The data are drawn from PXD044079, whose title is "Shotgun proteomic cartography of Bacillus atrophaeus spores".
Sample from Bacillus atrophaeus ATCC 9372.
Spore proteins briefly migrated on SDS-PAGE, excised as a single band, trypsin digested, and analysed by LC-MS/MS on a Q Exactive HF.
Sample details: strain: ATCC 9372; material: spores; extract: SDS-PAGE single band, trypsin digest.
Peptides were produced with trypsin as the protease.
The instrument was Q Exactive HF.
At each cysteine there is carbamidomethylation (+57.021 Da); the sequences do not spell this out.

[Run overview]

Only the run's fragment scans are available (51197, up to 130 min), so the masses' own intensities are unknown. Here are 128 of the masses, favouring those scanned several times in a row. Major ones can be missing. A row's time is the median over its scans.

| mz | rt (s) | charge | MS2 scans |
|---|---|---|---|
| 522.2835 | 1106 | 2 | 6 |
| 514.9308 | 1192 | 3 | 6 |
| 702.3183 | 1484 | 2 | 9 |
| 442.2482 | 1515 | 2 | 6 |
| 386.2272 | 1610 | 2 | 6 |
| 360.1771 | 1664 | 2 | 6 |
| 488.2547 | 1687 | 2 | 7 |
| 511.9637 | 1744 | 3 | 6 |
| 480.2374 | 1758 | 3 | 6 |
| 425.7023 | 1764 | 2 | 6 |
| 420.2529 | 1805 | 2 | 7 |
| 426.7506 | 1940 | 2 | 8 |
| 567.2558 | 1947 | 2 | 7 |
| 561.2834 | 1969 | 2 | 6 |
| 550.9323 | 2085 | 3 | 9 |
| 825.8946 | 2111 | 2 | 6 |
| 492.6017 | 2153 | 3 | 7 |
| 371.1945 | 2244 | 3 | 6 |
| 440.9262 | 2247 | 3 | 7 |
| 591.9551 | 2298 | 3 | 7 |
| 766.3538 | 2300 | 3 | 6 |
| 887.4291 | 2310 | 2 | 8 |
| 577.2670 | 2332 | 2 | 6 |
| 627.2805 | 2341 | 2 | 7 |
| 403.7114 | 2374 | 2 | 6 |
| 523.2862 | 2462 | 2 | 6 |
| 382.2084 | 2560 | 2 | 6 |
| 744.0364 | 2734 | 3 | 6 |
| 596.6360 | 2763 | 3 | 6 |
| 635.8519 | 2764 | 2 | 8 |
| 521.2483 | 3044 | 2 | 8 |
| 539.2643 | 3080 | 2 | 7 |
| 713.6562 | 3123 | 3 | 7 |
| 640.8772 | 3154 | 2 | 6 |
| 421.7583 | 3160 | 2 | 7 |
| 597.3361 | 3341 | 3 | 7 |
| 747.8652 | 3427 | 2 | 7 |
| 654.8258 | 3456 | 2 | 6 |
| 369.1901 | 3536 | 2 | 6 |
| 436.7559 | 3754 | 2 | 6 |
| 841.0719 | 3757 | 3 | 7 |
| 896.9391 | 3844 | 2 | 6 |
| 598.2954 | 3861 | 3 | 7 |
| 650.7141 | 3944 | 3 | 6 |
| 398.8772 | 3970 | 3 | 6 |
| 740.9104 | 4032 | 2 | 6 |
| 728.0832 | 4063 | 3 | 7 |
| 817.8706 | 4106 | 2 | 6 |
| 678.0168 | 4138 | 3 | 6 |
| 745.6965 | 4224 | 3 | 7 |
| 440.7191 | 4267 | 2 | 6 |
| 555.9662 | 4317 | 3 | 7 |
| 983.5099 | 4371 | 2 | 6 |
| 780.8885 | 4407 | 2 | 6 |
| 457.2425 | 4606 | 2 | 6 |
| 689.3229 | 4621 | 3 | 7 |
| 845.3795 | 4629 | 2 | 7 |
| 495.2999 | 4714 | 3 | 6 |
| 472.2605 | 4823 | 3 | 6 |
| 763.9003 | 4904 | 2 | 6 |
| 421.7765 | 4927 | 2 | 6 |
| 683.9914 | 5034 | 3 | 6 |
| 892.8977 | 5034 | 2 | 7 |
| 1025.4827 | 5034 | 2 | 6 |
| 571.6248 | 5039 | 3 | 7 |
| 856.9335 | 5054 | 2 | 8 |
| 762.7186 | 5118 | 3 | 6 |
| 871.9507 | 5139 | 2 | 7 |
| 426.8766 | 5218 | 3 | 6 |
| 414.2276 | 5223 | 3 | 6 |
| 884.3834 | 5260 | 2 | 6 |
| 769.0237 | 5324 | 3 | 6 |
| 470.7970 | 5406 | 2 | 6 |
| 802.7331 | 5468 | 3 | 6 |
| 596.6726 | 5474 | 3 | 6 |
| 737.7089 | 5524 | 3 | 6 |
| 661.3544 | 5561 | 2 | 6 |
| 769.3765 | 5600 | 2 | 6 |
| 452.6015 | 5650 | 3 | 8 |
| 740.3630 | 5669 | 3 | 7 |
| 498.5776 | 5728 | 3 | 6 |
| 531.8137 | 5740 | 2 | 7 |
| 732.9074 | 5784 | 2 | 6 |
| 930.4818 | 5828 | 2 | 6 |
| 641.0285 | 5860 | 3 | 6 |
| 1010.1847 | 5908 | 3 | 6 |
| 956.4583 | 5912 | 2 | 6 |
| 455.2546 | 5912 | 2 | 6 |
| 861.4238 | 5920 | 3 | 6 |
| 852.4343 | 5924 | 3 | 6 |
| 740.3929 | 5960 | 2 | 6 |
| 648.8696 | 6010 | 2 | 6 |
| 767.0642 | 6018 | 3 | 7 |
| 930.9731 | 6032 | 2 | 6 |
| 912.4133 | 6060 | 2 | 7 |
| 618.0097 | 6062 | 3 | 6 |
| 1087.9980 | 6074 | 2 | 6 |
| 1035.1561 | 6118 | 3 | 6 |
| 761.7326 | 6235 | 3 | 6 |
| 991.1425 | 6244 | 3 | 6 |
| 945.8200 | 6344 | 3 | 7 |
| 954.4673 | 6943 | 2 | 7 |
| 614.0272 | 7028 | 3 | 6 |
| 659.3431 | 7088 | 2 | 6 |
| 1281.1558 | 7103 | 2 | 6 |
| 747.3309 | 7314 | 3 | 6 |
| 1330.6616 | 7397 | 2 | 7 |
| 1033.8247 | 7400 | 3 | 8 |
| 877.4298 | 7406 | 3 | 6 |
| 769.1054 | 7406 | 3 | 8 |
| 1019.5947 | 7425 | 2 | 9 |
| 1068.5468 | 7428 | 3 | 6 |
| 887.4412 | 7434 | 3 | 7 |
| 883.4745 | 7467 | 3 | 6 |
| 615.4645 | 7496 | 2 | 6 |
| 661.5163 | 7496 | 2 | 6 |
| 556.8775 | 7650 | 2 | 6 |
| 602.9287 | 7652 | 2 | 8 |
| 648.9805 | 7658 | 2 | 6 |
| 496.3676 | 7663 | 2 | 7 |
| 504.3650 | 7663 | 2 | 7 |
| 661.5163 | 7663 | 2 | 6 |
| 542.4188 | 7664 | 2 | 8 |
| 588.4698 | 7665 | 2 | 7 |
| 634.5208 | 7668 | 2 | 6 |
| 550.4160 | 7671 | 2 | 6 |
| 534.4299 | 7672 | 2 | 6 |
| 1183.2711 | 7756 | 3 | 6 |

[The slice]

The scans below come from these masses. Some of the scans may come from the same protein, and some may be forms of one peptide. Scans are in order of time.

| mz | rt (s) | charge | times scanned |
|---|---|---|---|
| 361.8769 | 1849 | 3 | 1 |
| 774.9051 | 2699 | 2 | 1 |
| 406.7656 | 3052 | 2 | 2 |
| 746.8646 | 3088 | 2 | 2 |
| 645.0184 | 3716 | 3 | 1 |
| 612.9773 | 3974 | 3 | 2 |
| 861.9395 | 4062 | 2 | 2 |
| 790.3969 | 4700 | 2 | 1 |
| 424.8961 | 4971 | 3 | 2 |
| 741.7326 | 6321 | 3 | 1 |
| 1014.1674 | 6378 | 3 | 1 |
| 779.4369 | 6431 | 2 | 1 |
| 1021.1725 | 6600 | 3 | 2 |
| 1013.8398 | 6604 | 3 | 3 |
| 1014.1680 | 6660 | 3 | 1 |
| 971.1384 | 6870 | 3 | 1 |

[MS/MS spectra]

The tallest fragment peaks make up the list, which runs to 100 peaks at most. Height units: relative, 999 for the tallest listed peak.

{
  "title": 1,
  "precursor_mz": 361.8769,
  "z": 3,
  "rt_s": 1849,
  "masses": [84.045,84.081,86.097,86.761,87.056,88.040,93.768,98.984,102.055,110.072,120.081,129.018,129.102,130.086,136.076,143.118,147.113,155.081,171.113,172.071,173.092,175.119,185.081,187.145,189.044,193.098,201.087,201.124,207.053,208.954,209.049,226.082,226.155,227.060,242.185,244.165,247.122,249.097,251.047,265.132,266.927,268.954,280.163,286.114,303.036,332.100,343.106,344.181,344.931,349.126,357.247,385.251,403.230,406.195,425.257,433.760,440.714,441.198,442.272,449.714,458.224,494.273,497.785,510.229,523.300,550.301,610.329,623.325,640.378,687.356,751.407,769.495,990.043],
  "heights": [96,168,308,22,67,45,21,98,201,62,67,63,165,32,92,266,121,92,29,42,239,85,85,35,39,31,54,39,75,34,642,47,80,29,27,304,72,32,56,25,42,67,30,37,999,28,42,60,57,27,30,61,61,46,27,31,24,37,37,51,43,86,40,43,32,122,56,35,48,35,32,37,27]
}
Potential peptides:
1. AENGNIKIPK (confidence 0.99)
From: Ferrichrome ABC transporter ferrichrome-binding lipoprotein (BATR1942_14595, A0ABM5M103)
Assigned peaks: [(147.11, "y1"), (244.17, "y2"), (357.25, "y3"), (769.50, "y7"), (385.25, "y7^2"), (442.27, "y8^2"), (201.09, "b2"), (129.10, "y1-H2O"), (130.09, "y1-NH3"), (226.16, "y2-H2O"), (433.76, "y8-NH3^2"), (497.79, "y9-H2O^2"), (173.09, "a2"), (84.05, "immonium E-H2O"), (84.08, "immonium K-NH3"), (86.10, "immonium L/I"), (87.06, "immonium N"), (102.06, "immonium E")]

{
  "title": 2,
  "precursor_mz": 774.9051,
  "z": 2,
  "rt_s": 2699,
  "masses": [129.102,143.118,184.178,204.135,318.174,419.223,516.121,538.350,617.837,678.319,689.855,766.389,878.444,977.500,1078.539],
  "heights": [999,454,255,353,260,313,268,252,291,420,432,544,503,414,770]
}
Potential peptides:
1. AVGDKTVSIMQTNGK (confidence 0.99)
From: Ferrichrome ABC transporter ferrichrome-binding lipoprotein (BATR1942_14595, A0ABM5M103)
Assigned peaks: [(204.14, "y2"), (318.17, "y3"), (419.22, "y4"), (678.32, "y6"), (878.44, "y8"), (977.50, "y9"), (1078.54, "y10"), (689.86, "y13^2"), (129.10, "y1-H2O"), (143.12, "a2"), (766.39, "precursor-NH3^2")]

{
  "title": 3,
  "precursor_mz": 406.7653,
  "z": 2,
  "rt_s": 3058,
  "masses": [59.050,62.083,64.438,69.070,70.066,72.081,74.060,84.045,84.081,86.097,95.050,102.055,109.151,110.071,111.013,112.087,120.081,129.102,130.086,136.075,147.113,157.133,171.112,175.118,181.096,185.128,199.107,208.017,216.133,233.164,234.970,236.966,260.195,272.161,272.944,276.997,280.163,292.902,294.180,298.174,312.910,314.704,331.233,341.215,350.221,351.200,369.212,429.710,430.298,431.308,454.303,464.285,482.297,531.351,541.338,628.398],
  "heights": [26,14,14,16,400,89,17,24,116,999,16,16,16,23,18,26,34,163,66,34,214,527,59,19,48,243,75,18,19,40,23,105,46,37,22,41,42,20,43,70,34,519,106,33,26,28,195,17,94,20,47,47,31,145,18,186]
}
Potential peptides:
1. IAPTVALK (confidence 0.99)
From: Ferrichrome ABC transporter ferrichrome-binding lipoprotein (BATR1942_14595, A0ABM5M103)
Assigned peaks: [(147.11, "y1"), (260.20, "y2"), (331.23, "y3"), (430.30, "y4"), (531.35, "y5"), (628.40, "y6"), (314.70, "y6^2"), (350.22, "y7^2"), (185.13, "b2"), (482.30, "b5"), (129.10, "y1-H2O"), (130.09, "y1-NH3"), (341.22, "y7-H2O^2"), (464.29, "b5-H2O"), (157.13, "a2"), (454.30, "a5"), (171.11, "int. VA"), (181.10, "int. PT-H2O"), (199.11, "int. PT"), (272.16, "int. TVA"), (280.16, "int. PTV-H2O"), (298.17, "int. PTV"), (369.21, "int. APTV"), (70.07, "immonium P"), (72.08, "immonium V"), (74.06, "immonium T"), (84.08, "immonium K-NH3"), (86.10, "immonium L/I")]

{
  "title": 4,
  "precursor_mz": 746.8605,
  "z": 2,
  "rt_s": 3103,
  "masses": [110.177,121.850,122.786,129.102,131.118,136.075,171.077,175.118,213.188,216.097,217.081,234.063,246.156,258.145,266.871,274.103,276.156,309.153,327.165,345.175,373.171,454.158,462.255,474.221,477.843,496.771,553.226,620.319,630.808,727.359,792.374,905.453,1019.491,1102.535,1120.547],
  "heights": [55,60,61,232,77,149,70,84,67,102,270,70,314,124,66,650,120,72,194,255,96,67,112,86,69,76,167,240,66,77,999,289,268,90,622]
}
Potential peptides:
1. TDGVTNIGDGTSVEK (confidence 0.99)
From: Ferrichrome ABC transporter ferrichrome-binding lipoprotein (BATR1942_14595, A0ABM5M103)
Assigned peaks: [(276.16, "y2"), (462.26, "y4"), (620.32, "y6"), (792.37, "y8"), (905.45, "y9"), (1019.49, "y10"), (1120.55, "y11"), (217.08, "b2"), (274.10, "b3"), (373.17, "b4"), (474.22, "b5"), (129.10, "y1-H2O"), (258.15, "y2-H2O"), (1102.54, "y11-H2O"), (345.18, "a4"), (216.10, "int. TN")]

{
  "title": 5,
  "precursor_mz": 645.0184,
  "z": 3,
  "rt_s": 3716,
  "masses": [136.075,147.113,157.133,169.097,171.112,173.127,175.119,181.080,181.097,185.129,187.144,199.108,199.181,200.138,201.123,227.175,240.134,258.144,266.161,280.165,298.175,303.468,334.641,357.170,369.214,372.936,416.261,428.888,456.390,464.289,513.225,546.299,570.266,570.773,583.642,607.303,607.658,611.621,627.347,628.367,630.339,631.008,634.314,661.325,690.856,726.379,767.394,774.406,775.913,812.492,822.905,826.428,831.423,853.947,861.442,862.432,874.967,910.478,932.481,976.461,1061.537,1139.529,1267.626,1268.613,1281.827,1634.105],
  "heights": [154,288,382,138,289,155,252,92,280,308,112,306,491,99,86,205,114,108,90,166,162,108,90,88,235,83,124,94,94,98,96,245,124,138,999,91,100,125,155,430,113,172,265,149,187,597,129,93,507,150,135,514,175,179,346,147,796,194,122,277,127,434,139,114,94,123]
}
Relative to scan 3, this peptide measures about 1120.52 Da heavier. Shared peaks include scan 3's b2. Moved by the same mass, divided by the ion's charge: that scan's y1 to 1267.63 (y10 here), y6^2 to 874.97 (y15^2 here), y7^2 to 910.48 (y16^2 here).
Potential peptides:
1. IAPTVALKYDSLDNKER (confidence 0.99)
From: Ferrichrome ABC transporter ferrichrome-binding lipoprotein (BATR1942_14595, A0ABM5M103)
Assigned peaks: [(175.12, "y1"), (546.30, "y4"), (661.33, "y5"), (774.41, "y6"), (861.44, "y7"), (976.46, "y8"), (1139.53, "y9"), (570.27, "y9^2"), (1267.63, "y10"), (634.31, "y10^2"), (690.86, "y11^2"), (726.38, "y12^2"), (775.91, "y13^2"), (826.43, "y14^2"), (874.97, "y15^2"), (583.64, "y15^3"), (910.48, "y16^2"), (185.13, "b2"), (767.39, "y13-NH3^2"), (464.29, "b5-H2O"), (157.13, "a2"), (169.10, "int. AP"), (171.11, "int. VA"), (173.13, "int. TV-CO"), (181.10, "int. PT-H2O"), (199.11, "int. PT"), (201.12, "int. TV"), (240.13, "int. KE-H2O"), (258.14, "int. KE"), (280.17, "int. PTV-H2O"), (298.18, "int. PTV"), (369.21, "int. APTV"), (136.08, "immonium Y"), (570.77, "y9^2 M+1")]

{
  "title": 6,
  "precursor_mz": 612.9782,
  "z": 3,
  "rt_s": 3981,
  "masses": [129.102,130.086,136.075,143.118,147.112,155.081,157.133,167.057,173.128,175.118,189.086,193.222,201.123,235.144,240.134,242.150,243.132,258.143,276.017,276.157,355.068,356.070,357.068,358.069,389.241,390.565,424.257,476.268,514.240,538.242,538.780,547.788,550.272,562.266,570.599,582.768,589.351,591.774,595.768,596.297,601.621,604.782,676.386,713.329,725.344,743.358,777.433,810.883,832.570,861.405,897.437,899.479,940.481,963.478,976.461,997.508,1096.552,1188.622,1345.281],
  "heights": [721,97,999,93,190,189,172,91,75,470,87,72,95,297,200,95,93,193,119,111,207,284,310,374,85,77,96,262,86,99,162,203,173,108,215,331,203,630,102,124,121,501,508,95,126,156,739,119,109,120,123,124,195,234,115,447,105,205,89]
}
Potential peptides:
1. EKAIDEGPGYTSISLEK (confidence 0.99)
From: Ferrichrome ABC transporter ferrichrome-binding lipoprotein (BATR1942_14595, A0ABM5M103)
Assigned peaks: [(147.11, "y1"), (276.16, "y2"), (389.24, "y3"), (476.27, "y4"), (589.35, "y5"), (676.39, "y6"), (777.43, "y7"), (940.48, "y8"), (997.51, "y9"), (547.79, "y10^2"), (258.14, "b2"), (743.36, "b7"), (897.44, "b9"), (129.10, "y1-H2O"), (130.09, "y1-NH3"), (538.78, "y10-H2O^2"), (240.13, "b2-H2O"), (424.26, "b4-H2O"), (725.34, "b7-H2O"), (136.08, "immonium Y")]

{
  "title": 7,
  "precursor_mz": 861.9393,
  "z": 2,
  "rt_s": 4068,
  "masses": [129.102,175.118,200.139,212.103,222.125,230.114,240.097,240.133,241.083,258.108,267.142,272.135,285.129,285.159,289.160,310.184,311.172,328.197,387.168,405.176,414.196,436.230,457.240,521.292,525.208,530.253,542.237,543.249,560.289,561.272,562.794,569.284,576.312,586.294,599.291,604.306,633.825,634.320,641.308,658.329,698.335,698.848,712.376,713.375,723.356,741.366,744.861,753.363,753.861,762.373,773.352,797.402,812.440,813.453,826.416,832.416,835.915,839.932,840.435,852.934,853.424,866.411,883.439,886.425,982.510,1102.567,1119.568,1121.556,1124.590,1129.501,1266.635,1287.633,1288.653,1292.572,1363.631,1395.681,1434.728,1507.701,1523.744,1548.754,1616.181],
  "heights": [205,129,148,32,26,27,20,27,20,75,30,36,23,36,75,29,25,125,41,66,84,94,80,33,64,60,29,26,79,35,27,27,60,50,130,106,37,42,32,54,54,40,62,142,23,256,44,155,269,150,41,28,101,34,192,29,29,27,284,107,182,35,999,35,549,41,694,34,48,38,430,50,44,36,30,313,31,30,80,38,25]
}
Potential peptides:
1. AKQEFHVGNLYFNR (confidence 0.99)
From: 1-pyrroline-5-carboxylate dehydrogenase (rocA, A0ABM5M4L2)
Assigned peaks: [(175.12, "y1"), (289.16, "y2"), (436.23, "y3"), (599.29, "y4"), (712.38, "y5"), (826.42, "y6"), (883.44, "y7"), (982.51, "y8"), (1119.57, "y9"), (560.29, "y9^2"), (1266.64, "y10"), (633.83, "y10^2"), (1395.68, "y11"), (698.34, "y11^2"), (1523.74, "y12"), (762.37, "y12^2"), (200.14, "b2"), (328.20, "b3"), (457.24, "b4"), (604.31, "b5"), (741.37, "b6"), (840.44, "b7"), (1124.59, "b10"), (562.79, "b10^2"), (1287.63, "b11"), (1434.73, "b12"), (1548.75, "b13"), (272.14, "y2-NH3"), (866.41, "y7-NH3"), (753.36, "y12-H2O^2"), (753.86, "y12-NH3^2"), (310.18, "b3-H2O"), (311.17, "b3-NH3"), (586.29, "b5-H2O"), (723.36, "b6-H2O"), (576.31, "a5"), (713.38, "a6"), (812.44, "a7"), (852.93, "precursor-H2O^2"), (853.42, "precursor-NH3^2"), (230.11, "int. QE-CO"), (240.10, "int. QE-H2O"), (258.11, "int. QE"), (387.17, "int. QEF-H2O"), (405.18, "int. QEF"), (542.24, "int. QEFH")]

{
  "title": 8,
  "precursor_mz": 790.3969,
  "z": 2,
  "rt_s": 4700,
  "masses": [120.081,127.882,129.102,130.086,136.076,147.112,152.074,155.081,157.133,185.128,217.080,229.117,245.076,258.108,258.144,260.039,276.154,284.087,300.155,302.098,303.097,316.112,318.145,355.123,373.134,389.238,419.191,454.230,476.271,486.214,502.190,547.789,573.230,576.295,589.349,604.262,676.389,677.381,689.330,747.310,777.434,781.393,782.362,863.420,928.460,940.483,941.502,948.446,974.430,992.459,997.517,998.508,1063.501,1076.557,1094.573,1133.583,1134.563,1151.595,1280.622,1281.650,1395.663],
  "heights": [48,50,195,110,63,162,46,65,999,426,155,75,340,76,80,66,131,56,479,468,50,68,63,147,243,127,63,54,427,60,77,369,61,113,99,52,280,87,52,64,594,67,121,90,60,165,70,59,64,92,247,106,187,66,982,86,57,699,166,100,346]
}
Against scan 6, this peptide measures about 257.13 Da lighter. Shared peaks include that scan's y2, y3, y4, y5, y6, y7, y9 and y10^2. Shifted by that mass: scan 6's b7 to 486.21 (b5 here).
Potential peptides:
1. AIDEGPGYTSISLEK (confidence 0.99)
From: Ferrichrome ABC transporter ferrichrome-binding lipoprotein (BATR1942_14595, A0ABM5M103)
Assigned peaks: [(147.11, "y1"), (276.15, "y2"), (389.24, "y3"), (476.27, "y4"), (589.35, "y5"), (676.39, "y6"), (777.43, "y7"), (997.52, "y9"), (1094.57, "y10"), (547.79, "y10^2"), (1151.60, "y11"), (576.30, "y11^2"), (1280.62, "y12"), (1395.66, "y13"), (185.13, "b2"), (300.16, "b3"), (486.21, "b5"), (129.10, "y1-H2O"), (130.09, "y1-NH3"), (258.14, "y2-H2O"), (1076.56, "y10-H2O"), (1133.58, "y11-H2O"), (1134.56, "y11-NH3"), (689.33, "y13-H2O^2"), (157.13, "a2"), (781.39, "precursor-H2O^2"), (155.08, "int. GP"), (217.08, "int. DE-CO"), (229.12, "int. ID"), (245.08, "int. DE"), (284.09, "int. DEG-H2O"), (302.10, "int. DEG"), (318.15, "int. PGY"), (419.19, "int. PGYT"), (136.08, "immonium Y")]

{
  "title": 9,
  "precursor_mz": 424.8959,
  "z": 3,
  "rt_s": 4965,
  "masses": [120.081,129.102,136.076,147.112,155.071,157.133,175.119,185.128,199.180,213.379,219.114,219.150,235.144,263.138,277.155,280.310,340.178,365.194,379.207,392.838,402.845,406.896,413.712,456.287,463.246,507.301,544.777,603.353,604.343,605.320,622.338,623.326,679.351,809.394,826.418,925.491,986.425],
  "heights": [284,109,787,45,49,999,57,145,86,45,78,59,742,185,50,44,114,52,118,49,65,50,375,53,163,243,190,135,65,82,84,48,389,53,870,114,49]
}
Potential peptides:
1. AIYVFGDKFGR (confidence 0.99)
From: Ferrichrome ABC transporter ferrichrome-binding lipoprotein (BATR1942_14595, A0ABM5M103)
Assigned peaks: [(175.12, "y1"), (379.21, "y3"), (507.30, "y4"), (679.35, "y6"), (340.18, "y6^2"), (826.42, "y7"), (413.71, "y7^2"), (925.49, "y8"), (463.25, "y8^2"), (544.78, "y9^2"), (185.13, "b2"), (809.39, "y7-NH3"), (157.13, "a2"), (235.14, "int. YV-CO"), (263.14, "int. YV"), (277.16, "int. IY"), (120.08, "immonium F"), (136.08, "immonium Y")]

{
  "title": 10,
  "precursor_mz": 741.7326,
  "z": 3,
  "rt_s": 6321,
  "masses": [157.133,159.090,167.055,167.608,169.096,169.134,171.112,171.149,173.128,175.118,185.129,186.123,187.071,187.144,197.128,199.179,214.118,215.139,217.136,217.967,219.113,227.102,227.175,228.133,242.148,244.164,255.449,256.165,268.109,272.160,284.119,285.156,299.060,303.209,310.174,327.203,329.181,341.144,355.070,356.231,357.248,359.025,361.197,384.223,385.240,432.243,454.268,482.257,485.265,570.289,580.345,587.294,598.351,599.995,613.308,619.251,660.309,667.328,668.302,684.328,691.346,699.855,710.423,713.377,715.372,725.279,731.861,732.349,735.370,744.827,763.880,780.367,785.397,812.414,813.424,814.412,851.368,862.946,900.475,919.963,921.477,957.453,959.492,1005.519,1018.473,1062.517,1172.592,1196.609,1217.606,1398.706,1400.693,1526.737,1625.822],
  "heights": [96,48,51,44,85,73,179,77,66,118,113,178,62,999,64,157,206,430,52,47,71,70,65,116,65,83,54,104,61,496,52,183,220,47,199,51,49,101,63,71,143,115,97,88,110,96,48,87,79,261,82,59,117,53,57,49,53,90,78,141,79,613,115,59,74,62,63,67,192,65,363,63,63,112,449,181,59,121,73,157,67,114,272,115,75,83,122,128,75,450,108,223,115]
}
Potential peptides:
1. TLGINVVGAPENVFKNPYYK (confidence 0.99)
From: Ferrichrome ABC transporter ferrichrome-binding lipoprotein (BATR1942_14595, A0ABM5M103)
Assigned peaks: [(310.17, "y2"), (570.29, "y4"), (684.33, "y5"), (812.41, "y6"), (959.49, "y7"), (1172.59, "y9"), (1398.71, "y11"), (699.86, "y11^2"), (735.37, "y12^2"), (1526.74, "y13"), (763.88, "y13^2"), (1625.82, "y14"), (813.42, "y14^2"), (862.95, "y15^2"), (919.96, "y16^2"), (215.14, "b2"), (272.16, "b3"), (385.24, "b4"), (598.35, "b6"), (691.35, "y11-NH3^2"), (197.13, "b2-H2O"), (482.26, "b5-NH3"), (580.35, "b6-H2O"), (187.14, "a2"), (244.16, "a3"), (357.25, "a4"), (169.10, "int. AP"), (171.11, "int. LG"), (186.12, "int. NV-CO"), (214.12, "int. NV"), (227.10, "int. PE"), (228.13, "int. IN"), (256.17, "int. VVG"), (285.16, "int. GIN"), (327.20, "int. INV"), (341.14, "int. PEN"), (384.22, "int. GINV"), (715.37, "int. PENVFK")]

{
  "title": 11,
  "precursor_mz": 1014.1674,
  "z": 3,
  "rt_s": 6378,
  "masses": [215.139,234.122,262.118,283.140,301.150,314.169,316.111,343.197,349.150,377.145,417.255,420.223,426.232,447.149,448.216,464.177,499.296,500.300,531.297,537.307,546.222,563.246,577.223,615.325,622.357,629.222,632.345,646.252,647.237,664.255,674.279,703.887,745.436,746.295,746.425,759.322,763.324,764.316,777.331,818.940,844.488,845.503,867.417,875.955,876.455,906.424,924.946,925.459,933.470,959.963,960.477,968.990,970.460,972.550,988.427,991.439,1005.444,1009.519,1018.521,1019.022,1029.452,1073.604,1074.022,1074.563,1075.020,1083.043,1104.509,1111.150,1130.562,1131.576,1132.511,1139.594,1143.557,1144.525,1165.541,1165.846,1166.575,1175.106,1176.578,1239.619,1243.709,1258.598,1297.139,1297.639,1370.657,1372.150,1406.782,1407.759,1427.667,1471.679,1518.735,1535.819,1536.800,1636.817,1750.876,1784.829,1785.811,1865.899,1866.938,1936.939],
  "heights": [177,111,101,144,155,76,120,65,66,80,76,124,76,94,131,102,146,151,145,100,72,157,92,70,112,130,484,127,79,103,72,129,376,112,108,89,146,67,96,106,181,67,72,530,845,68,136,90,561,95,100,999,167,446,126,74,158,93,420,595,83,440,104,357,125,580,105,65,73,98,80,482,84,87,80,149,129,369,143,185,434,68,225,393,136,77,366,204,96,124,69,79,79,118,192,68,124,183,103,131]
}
Potential peptides:
1. VSNFDEALEVAN[+0.9840]NTEYGLTGAVITNNRK (confidence 0.90)
2. VSNFDEALEVANN[+0.9840]TEYGLTGAVITNNRK (confidence 0.05)
From: 1-pyrroline-5-carboxylate dehydrogenase (rocA, A0ABM5M4L2)
Assigned peaks (top candidate): [(417.26, "y3"), (531.30, "y4"), (632.35, "y5"), (745.44, "y6"), (844.49, "y7"), (972.55, "y9"), (1073.60, "y10"), (537.31, "y10^2"), (1243.71, "y12"), (622.36, "y12^2"), (1406.78, "y13"), (703.89, "y13^2"), (1535.82, "y14"), (818.94, "y15^2"), (1750.88, "y16"), (875.96, "y16^2"), (1865.90, "y17"), (933.47, "y17^2"), (1936.94, "y18"), (968.99, "y18^2"), (1018.52, "y19^2"), (1083.04, "y20^2"), (1139.59, "y21^2"), (1175.11, "y22^2"), (1239.62, "y23^2"), (1297.14, "y24^2"), (1370.66, "y25^2"), (301.15, "b3"), (448.22, "b4"), (563.25, "b5"), (763.32, "b7"), (1005.44, "b9"), (1104.51, "b10"), (615.33, "y5-NH3"), (924.95, "y17-NH3^2"), (960.48, "y18-NH3^2"), (1009.52, "y19-H2O^2"), (1074.02, "y20-H2O^2"), (1130.56, "y21-H2O^2"), (1166.58, "y22-NH3^2"), (283.14, "b3-H2O"), (546.22, "b5-NH3"), (674.28, "b6-H2O"), (746.30, "b7-NH3"), (988.43, "b9-NH3"), (420.22, "a4"), (215.14, "int. LT"), (234.12, "int. NF-CO"), (262.12, "int. NF"), (314.17, "int. EAL"), (316.11, "int. DEA"), (343.20, "int. LTGA"), (349.15, "int. SNF"), (377.15, "int. NFD"), (464.18, "int. SNFD"), (876.46, "y16^2 M+1"), (1019.02, "y19^2 M+1"), (1297.64, "y24^2 M+1")]

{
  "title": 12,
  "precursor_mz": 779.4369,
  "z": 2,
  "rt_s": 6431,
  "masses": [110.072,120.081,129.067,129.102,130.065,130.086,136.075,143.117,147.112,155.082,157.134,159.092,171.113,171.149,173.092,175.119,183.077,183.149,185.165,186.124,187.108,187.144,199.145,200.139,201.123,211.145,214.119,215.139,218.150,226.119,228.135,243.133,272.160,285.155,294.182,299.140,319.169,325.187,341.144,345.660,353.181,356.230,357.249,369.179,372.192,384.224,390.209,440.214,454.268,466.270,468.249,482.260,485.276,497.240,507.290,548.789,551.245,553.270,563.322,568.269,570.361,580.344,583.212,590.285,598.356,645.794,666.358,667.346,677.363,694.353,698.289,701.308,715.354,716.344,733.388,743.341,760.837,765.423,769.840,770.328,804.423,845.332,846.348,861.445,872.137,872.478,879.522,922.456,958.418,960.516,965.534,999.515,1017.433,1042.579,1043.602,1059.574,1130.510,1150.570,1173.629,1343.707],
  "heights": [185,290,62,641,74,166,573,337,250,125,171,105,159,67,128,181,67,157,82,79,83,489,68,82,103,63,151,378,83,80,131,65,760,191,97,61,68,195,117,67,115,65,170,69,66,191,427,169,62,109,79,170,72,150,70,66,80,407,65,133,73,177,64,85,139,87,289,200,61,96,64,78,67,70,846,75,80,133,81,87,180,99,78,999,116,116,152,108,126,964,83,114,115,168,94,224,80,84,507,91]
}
Against scan 10, this peptide measures about 665.32 Da lighter. The peaks in common include scan 10's b2, b3 and b6. Moved by the same mass: scan 10's y7 to 294.18 (y2 here), y11 to 733.39 (y6 here), y14 to 960.52 (y9 here).
Potential peptides:
1. TLGINVVGAPENVFK (confidence 0.99)
From: Ferrichrome ABC transporter ferrichrome-binding lipoprotein (BATR1942_14595, A0ABM5M103)
Assigned peaks: [(147.11, "y1"), (294.18, "y2"), (507.29, "y4"), (733.39, "y6"), (804.42, "y7"), (861.45, "y8"), (960.52, "y9"), (1059.57, "y10"), (1173.63, "y11"), (215.14, "b2"), (272.16, "b3"), (598.36, "b6"), (129.10, "y1-H2O"), (130.09, "y1-NH3"), (482.26, "b5-NH3"), (580.34, "b6-H2O"), (187.14, "a2"), (570.36, "a6"), (226.12, "int. GAP"), (228.14, "int. VGA"), (285.16, "int. GIN"), (325.19, "int. VGAP"), (341.14, "int. PEN"), (384.22, "int. GINV"), (440.21, "int. PENV"), (120.08, "immonium F")]

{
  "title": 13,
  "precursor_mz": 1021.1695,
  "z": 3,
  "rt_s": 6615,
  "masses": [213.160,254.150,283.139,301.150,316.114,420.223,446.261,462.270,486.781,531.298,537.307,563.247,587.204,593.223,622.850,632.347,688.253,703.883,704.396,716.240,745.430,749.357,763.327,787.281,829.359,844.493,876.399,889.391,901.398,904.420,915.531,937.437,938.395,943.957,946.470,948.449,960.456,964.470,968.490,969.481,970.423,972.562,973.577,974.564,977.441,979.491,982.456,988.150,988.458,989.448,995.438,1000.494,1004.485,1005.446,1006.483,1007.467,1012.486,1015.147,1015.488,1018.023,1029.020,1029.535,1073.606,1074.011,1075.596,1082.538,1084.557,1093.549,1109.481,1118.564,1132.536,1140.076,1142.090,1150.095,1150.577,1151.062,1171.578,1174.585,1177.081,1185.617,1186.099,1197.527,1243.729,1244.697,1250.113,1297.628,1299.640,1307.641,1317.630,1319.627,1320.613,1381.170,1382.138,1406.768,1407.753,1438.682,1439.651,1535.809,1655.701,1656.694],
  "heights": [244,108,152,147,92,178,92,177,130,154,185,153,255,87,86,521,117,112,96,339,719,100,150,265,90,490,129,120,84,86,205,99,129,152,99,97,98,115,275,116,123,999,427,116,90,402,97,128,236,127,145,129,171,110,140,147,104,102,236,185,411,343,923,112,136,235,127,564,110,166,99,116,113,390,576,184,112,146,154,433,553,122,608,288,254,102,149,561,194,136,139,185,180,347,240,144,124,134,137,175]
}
Against scan 11, this peptide measures about 21.01 Da heavier. The peaks in common include that scan's y7, y9, y10, y10^2, y12, y13, y13^2 and y14. Shifted by that mass, divided by the ion's charge: scan 11's y20^2 to 1093.55, y21^2 to 1150.10, y22^2 to 1185.62, y23^2 to 1250.11, y24^2 to 1307.64.
Potential peptides:
1. VSNFDEALEVANNTEYGLTGAVITNNRK and a sodium ion in place of a proton (+21.982 Da), position not fixed by the fragments (confidence 0.90)
From: 1-pyrroline-5-carboxylate dehydrogenase (rocA, A0ABM5M4L2)
Assigned peaks: [(531.30, "y4"), (632.35, "y5"), (745.43, "y6"), (844.49, "y7"), (915.53, "y8"), (972.56, "y9"), (486.78, "y9^2"), (1073.61, "y10"), (537.31, "y10^2"), (1243.73, "y12"), (1406.77, "y13"), (703.88, "y13^2"), (1535.81, "y14"), (968.49, "y18^2"), (1018.02, "y19^2"), (1093.55, "y20^2"), (1150.10, "y21^2"), (1185.62, "y22^2"), (1250.11, "y23^2"), (1307.64, "y24^2"), (1381.17, "y25^2"), (301.15, "b3"), (563.25, "b5"), (763.33, "b7"), (876.40, "b8"), (1197.53, "b11"), (1655.70, "b15"), (1084.56, "y20-H2O^2"), (1177.08, "y22-NH3^2"), (283.14, "b3-H2O"), (1109.48, "b10-NH3"), (1015.15, "precursor-H2O^3"), (1015.49, "precursor-NH3^3"), (213.16, "int. VI"), (316.11, "int. DEA"), (1656.69, "b15 M+1")]

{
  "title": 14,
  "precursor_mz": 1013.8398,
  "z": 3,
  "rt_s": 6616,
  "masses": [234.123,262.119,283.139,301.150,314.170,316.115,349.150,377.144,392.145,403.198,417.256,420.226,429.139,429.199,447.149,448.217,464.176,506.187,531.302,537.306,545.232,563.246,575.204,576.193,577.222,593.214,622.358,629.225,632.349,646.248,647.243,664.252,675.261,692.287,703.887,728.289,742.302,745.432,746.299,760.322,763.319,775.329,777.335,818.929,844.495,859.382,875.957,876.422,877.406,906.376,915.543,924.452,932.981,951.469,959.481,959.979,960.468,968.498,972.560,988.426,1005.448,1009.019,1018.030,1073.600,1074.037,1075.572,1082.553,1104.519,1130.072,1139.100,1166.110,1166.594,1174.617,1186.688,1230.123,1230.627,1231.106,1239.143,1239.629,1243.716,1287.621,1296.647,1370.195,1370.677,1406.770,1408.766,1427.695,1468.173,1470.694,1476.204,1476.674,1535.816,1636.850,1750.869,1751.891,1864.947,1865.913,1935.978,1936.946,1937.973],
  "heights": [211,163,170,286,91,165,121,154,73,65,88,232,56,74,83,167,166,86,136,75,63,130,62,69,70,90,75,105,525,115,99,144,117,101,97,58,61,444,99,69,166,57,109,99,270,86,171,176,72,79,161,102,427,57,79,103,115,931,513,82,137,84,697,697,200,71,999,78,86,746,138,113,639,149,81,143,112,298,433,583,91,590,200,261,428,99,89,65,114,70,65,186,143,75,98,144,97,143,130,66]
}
Compared with scan 11, the neutral mass is about 0.98 Da lighter. The peaks in common include scan 11's y10^2, y12, y12^2, y13, y13^2, y14, y15^2 and y16^2. Moved by the same mass, divided by the ion's charge: that scan's y17 to 1864.95, y17^2 to 932.98, y18 to 1935.98, y18^2 to 968.50, y19^2 to 1018.03.
Potential peptides:
1. VSNFDEALEVANNTEYGLTGAVITNNRK (confidence 0.99)
From: 1-pyrroline-5-carboxylate dehydrogenase (rocA, A0ABM5M4L2)
Assigned peaks: [(417.26, "y3"), (531.30, "y4"), (632.35, "y5"), (745.43, "y6"), (844.50, "y7"), (915.54, "y8"), (972.56, "y9"), (1073.60, "y10"), (537.31, "y10^2"), (1186.69, "y11"), (1243.72, "y12"), (622.36, "y12^2"), (1406.77, "y13"), (703.89, "y13^2"), (1535.82, "y14"), (1636.85, "y15"), (818.93, "y15^2"), (875.96, "y16^2"), (1864.95, "y17"), (932.98, "y17^2"), (1935.98, "y18"), (968.50, "y18^2"), (1018.03, "y19^2"), (1082.55, "y20^2"), (1139.10, "y21^2"), (1174.62, "y22^2"), (1239.14, "y23^2"), (1296.65, "y24^2"), (1370.20, "y25^2"), (1470.69, "y27^2"), (301.15, "b3"), (448.22, "b4"), (563.25, "b5"), (692.29, "b6"), (763.32, "b7"), (876.42, "b8"), (1005.45, "b9"), (1104.52, "b10"), (924.45, "y17-NH3^2"), (959.48, "y18-H2O^2"), (959.98, "y18-NH3^2"), (1009.02, "y19-H2O^2"), (1074.04, "y20-NH3^2"), (1130.07, "y21-H2O^2"), (1166.11, "y22-NH3^2"), (1230.12, "y23-H2O^2"), (1230.63, "y23-NH3^2"), (1287.62, "y24-H2O^2"), (283.14, "b3-H2O"), (545.23, "b5-H2O"), (675.26, "b6-NH3"), (746.30, "b7-NH3"), (859.38, "b8-NH3"), (988.43, "b9-NH3"), (420.23, "a4"), (234.12, "int. NF-CO"), (262.12, "int. NF"), (314.17, "int. EAL"), (316.12, "int. DEA"), (349.15, "int. SNF"), (377.14, "int. NFD"), (392.15, "int. FDE"), (429.20, "int. DEAL"), (464.18, "int. SNFD"), (506.19, "int. NFDE")]

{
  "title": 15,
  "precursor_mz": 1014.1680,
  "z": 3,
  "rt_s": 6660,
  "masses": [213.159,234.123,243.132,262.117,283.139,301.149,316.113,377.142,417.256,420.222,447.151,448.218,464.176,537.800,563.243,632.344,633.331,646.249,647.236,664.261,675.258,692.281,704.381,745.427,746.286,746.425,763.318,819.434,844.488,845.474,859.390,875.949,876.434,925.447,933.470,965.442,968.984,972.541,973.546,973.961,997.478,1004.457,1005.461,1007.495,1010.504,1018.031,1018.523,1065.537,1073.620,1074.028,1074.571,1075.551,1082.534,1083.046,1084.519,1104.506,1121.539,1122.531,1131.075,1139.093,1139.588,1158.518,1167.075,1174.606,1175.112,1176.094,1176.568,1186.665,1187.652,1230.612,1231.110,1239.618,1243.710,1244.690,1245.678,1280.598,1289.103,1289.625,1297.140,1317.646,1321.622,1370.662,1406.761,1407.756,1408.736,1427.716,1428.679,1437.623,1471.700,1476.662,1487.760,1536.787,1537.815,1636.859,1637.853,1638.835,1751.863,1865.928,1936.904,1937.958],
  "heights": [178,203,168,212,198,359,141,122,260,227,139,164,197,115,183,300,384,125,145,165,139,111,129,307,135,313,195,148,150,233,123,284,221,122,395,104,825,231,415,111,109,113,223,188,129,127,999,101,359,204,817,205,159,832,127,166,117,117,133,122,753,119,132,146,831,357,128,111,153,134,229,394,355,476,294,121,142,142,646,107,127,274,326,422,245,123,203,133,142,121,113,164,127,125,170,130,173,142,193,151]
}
Same precursor as scan 11, but 5 min later. A modification may sit on another residue here, which would move the fragments between the two sites. Shared peaks include that scan's y18^2, y19^2, y20^2, y21^2, y22^2, y23^2, y24^2 and y25^2.
Potential peptides:
1. VSNFDEALEVANNTEYGLTGAVITN[+0.9840]NRK (confidence 0.90)
From: 1-pyrroline-5-carboxylate dehydrogenase (rocA, A0ABM5M4L2)
Assigned peaks: [(417.26, "y3"), (633.33, "y5"), (746.43, "y6"), (845.47, "y7"), (973.55, "y9"), (1074.57, "y10"), (537.80, "y10^2"), (1187.65, "y11"), (1244.69, "y12"), (1407.76, "y13"), (704.38, "y13^2"), (1536.79, "y14"), (1637.85, "y15"), (819.43, "y15^2"), (1751.86, "y16"), (876.43, "y16^2"), (1865.93, "y17"), (933.47, "y17^2"), (968.98, "y18^2"), (1018.52, "y19^2"), (1083.05, "y20^2"), (1139.59, "y21^2"), (1175.11, "y22^2"), (1239.62, "y23^2"), (1297.14, "y24^2"), (1370.66, "y25^2"), (1427.72, "y26^2"), (301.15, "b3"), (448.22, "b4"), (563.24, "b5"), (692.28, "b6"), (763.32, "b7"), (1005.46, "b9"), (1104.51, "b10"), (1289.63, "b12"), (1074.03, "y20-H2O^2"), (1131.08, "y21-NH3^2"), (1230.61, "y23-H2O^2"), (1231.11, "y23-NH3^2"), (283.14, "b3-H2O"), (675.26, "b6-NH3"), (746.29, "b7-NH3"), (859.39, "b8-NH3"), (1158.52, "b11-NH3"), (420.22, "a4"), (213.16, "int. VI"), (234.12, "int. NF-CO"), (243.13, "int. LE"), (262.12, "int. NF"), (316.11, "int. DEA"), (377.14, "int. NFD"), (464.18, "int. SNFD")]

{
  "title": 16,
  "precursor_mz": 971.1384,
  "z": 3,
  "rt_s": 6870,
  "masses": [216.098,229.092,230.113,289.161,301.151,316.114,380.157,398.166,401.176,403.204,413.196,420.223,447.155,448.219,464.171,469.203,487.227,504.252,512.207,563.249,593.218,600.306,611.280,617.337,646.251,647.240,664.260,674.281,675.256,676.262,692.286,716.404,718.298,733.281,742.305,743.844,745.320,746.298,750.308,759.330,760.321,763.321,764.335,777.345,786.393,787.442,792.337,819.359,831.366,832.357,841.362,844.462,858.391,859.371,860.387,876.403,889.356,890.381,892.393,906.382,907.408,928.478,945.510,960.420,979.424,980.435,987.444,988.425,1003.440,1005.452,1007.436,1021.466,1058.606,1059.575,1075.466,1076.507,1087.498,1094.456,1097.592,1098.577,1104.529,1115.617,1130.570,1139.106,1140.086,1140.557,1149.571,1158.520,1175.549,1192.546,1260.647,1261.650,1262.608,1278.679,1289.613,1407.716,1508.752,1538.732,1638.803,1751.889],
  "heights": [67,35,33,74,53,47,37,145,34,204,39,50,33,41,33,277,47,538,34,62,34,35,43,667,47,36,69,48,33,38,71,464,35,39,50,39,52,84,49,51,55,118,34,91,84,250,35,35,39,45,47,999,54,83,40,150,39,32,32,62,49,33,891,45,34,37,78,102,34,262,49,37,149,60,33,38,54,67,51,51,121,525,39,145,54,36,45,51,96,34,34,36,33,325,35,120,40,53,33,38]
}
Against scan 14, the neutral mass is about 128.10 Da lighter. Shared peaks include scan 14's b3, b4, b5, b6, b7, b8, b9 and b10. Moved by the same mass: scan 14's y3 to 289.16 (y2 here), y4 to 403.20 (y3 here), y5 to 504.25 (y4 here), y6 to 617.34 (y5 here), y7 to 716.40 (y6 here).
Potential peptides:
1. VSNFDEALEVANNTEYGLTGAVITNNR (confidence 0.99)
From: 1-pyrroline-5-carboxylate dehydrogenase (rocA, A0ABM5M4L2)
Assigned peaks: [(289.16, "y2"), (403.20, "y3"), (504.25, "y4"), (617.34, "y5"), (716.40, "y6"), (787.44, "y7"), (844.46, "y8"), (945.51, "y9"), (1058.61, "y10"), (1115.62, "y11"), (1278.68, "y12"), (1407.72, "y13"), (1508.75, "y14"), (301.15, "b3"), (448.22, "b4"), (563.25, "b5"), (692.29, "b6"), (763.32, "b7"), (876.40, "b8"), (1005.45, "b9"), (1104.53, "b10"), (1175.55, "b11"), (1289.61, "b12"), (487.23, "y4-NH3"), (600.31, "y5-NH3"), (928.48, "y9-NH3"), (1097.59, "y11-H2O"), (1098.58, "y11-NH3"), (1261.65, "y12-NH3"), (674.28, "b6-H2O"), (675.26, "b6-NH3"), (745.32, "b7-H2O"), (746.30, "b7-NH3"), (858.39, "b8-H2O"), (987.44, "b9-H2O"), (988.43, "b9-NH3"), (1087.50, "b10-NH3"), (1158.52, "b11-NH3"), (420.22, "a4"), (216.10, "int. NT"), (229.09, "int. NN"), (230.11, "int. TGA"), (316.11, "int. DEA"), (401.18, "int. ANNT")]

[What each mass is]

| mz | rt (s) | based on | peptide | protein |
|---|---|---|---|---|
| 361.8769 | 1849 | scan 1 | AENGNIKIPK | Ferrichrome ABC transporter ferrichrome-binding lipoprotein (A0ABM5M103) |
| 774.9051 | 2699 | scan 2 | AVGDKTVSIMQTNGK | Ferrichrome ABC transporter ferrichrome-binding lipoprotein (A0ABM5M103) |
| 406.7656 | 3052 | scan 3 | IAPTVALK | Ferrichrome ABC transporter ferrichrome-binding lipoprotein (A0ABM5M103) |
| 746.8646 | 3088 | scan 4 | TDGVTNIGDGTSVEK | Ferrichrome ABC transporter ferrichrome-binding lipoprotein (A0ABM5M103) |
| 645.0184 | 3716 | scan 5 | IAPTVALKYDSLDNKER | Ferrichrome ABC transporter ferrichrome-binding lipoprotein (A0ABM5M103) |
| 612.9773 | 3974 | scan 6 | EKAIDEGPGYTSISLEK | Ferrichrome ABC transporter ferrichrome-binding lipoprotein (A0ABM5M103) |
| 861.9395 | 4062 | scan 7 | AKQEFHVGNLYFNR | rocA |
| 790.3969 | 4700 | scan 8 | AIDEGPGYTSISLEK | Ferrichrome ABC transporter ferrichrome-binding lipoprotein (A0ABM5M103) |
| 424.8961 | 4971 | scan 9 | AIYVFGDKFGR | Ferrichrome ABC transporter ferrichrome-binding lipoprotein (A0ABM5M103) |
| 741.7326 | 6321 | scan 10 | TLGINVVGAPENVFKNPYYK | Ferrichrome ABC transporter ferrichrome-binding lipoprotein (A0ABM5M103) |
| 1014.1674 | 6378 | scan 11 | VSNFDEALEVAN[+0.9840]NTEYGLTGAVITNNRK (site uncertain) | rocA |
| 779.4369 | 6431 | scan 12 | TLGINVVGAPENVFK | Ferrichrome ABC transporter ferrichrome-binding lipoprotein (A0ABM5M103) |
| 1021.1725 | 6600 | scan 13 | VSNFDEALEVANNTEYGLTGAVITNNRK, carrying a sodium ion in place of a proton (+21.982 Da) at an undetermined site | rocA |
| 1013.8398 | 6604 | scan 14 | VSNFDEALEVANNTEYGLTGAVITNNRK | rocA |
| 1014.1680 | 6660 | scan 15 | VSNFDEALEVANNTEYGLTGAVITN[+0.9840]NRK | rocA |
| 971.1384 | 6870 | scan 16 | VSNFDEALEVANNTEYGLTGAVITNNR | rocA |

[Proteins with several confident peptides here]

- Scans 1, 2, 3, 4, 5, 6, 8, 9, 10 and 12: 10 peptides of Ferrichrome ABC transporter ferrichrome-binding lipoprotein (BATR1942_14595, A0ABM5M103). These scans cover residues 48-57, 75-94, 97-111, 136-152, 187-212 and 231-247 of its 316 residues.
- Scans 7, 11, 13, 14, 15 and 16: 3 peptides of 1-pyrroline-5-carboxylate dehydrogenase (rocA, A0ABM5M4L2). These scans cover residues 427-454 and 459-472 of its 515 residues.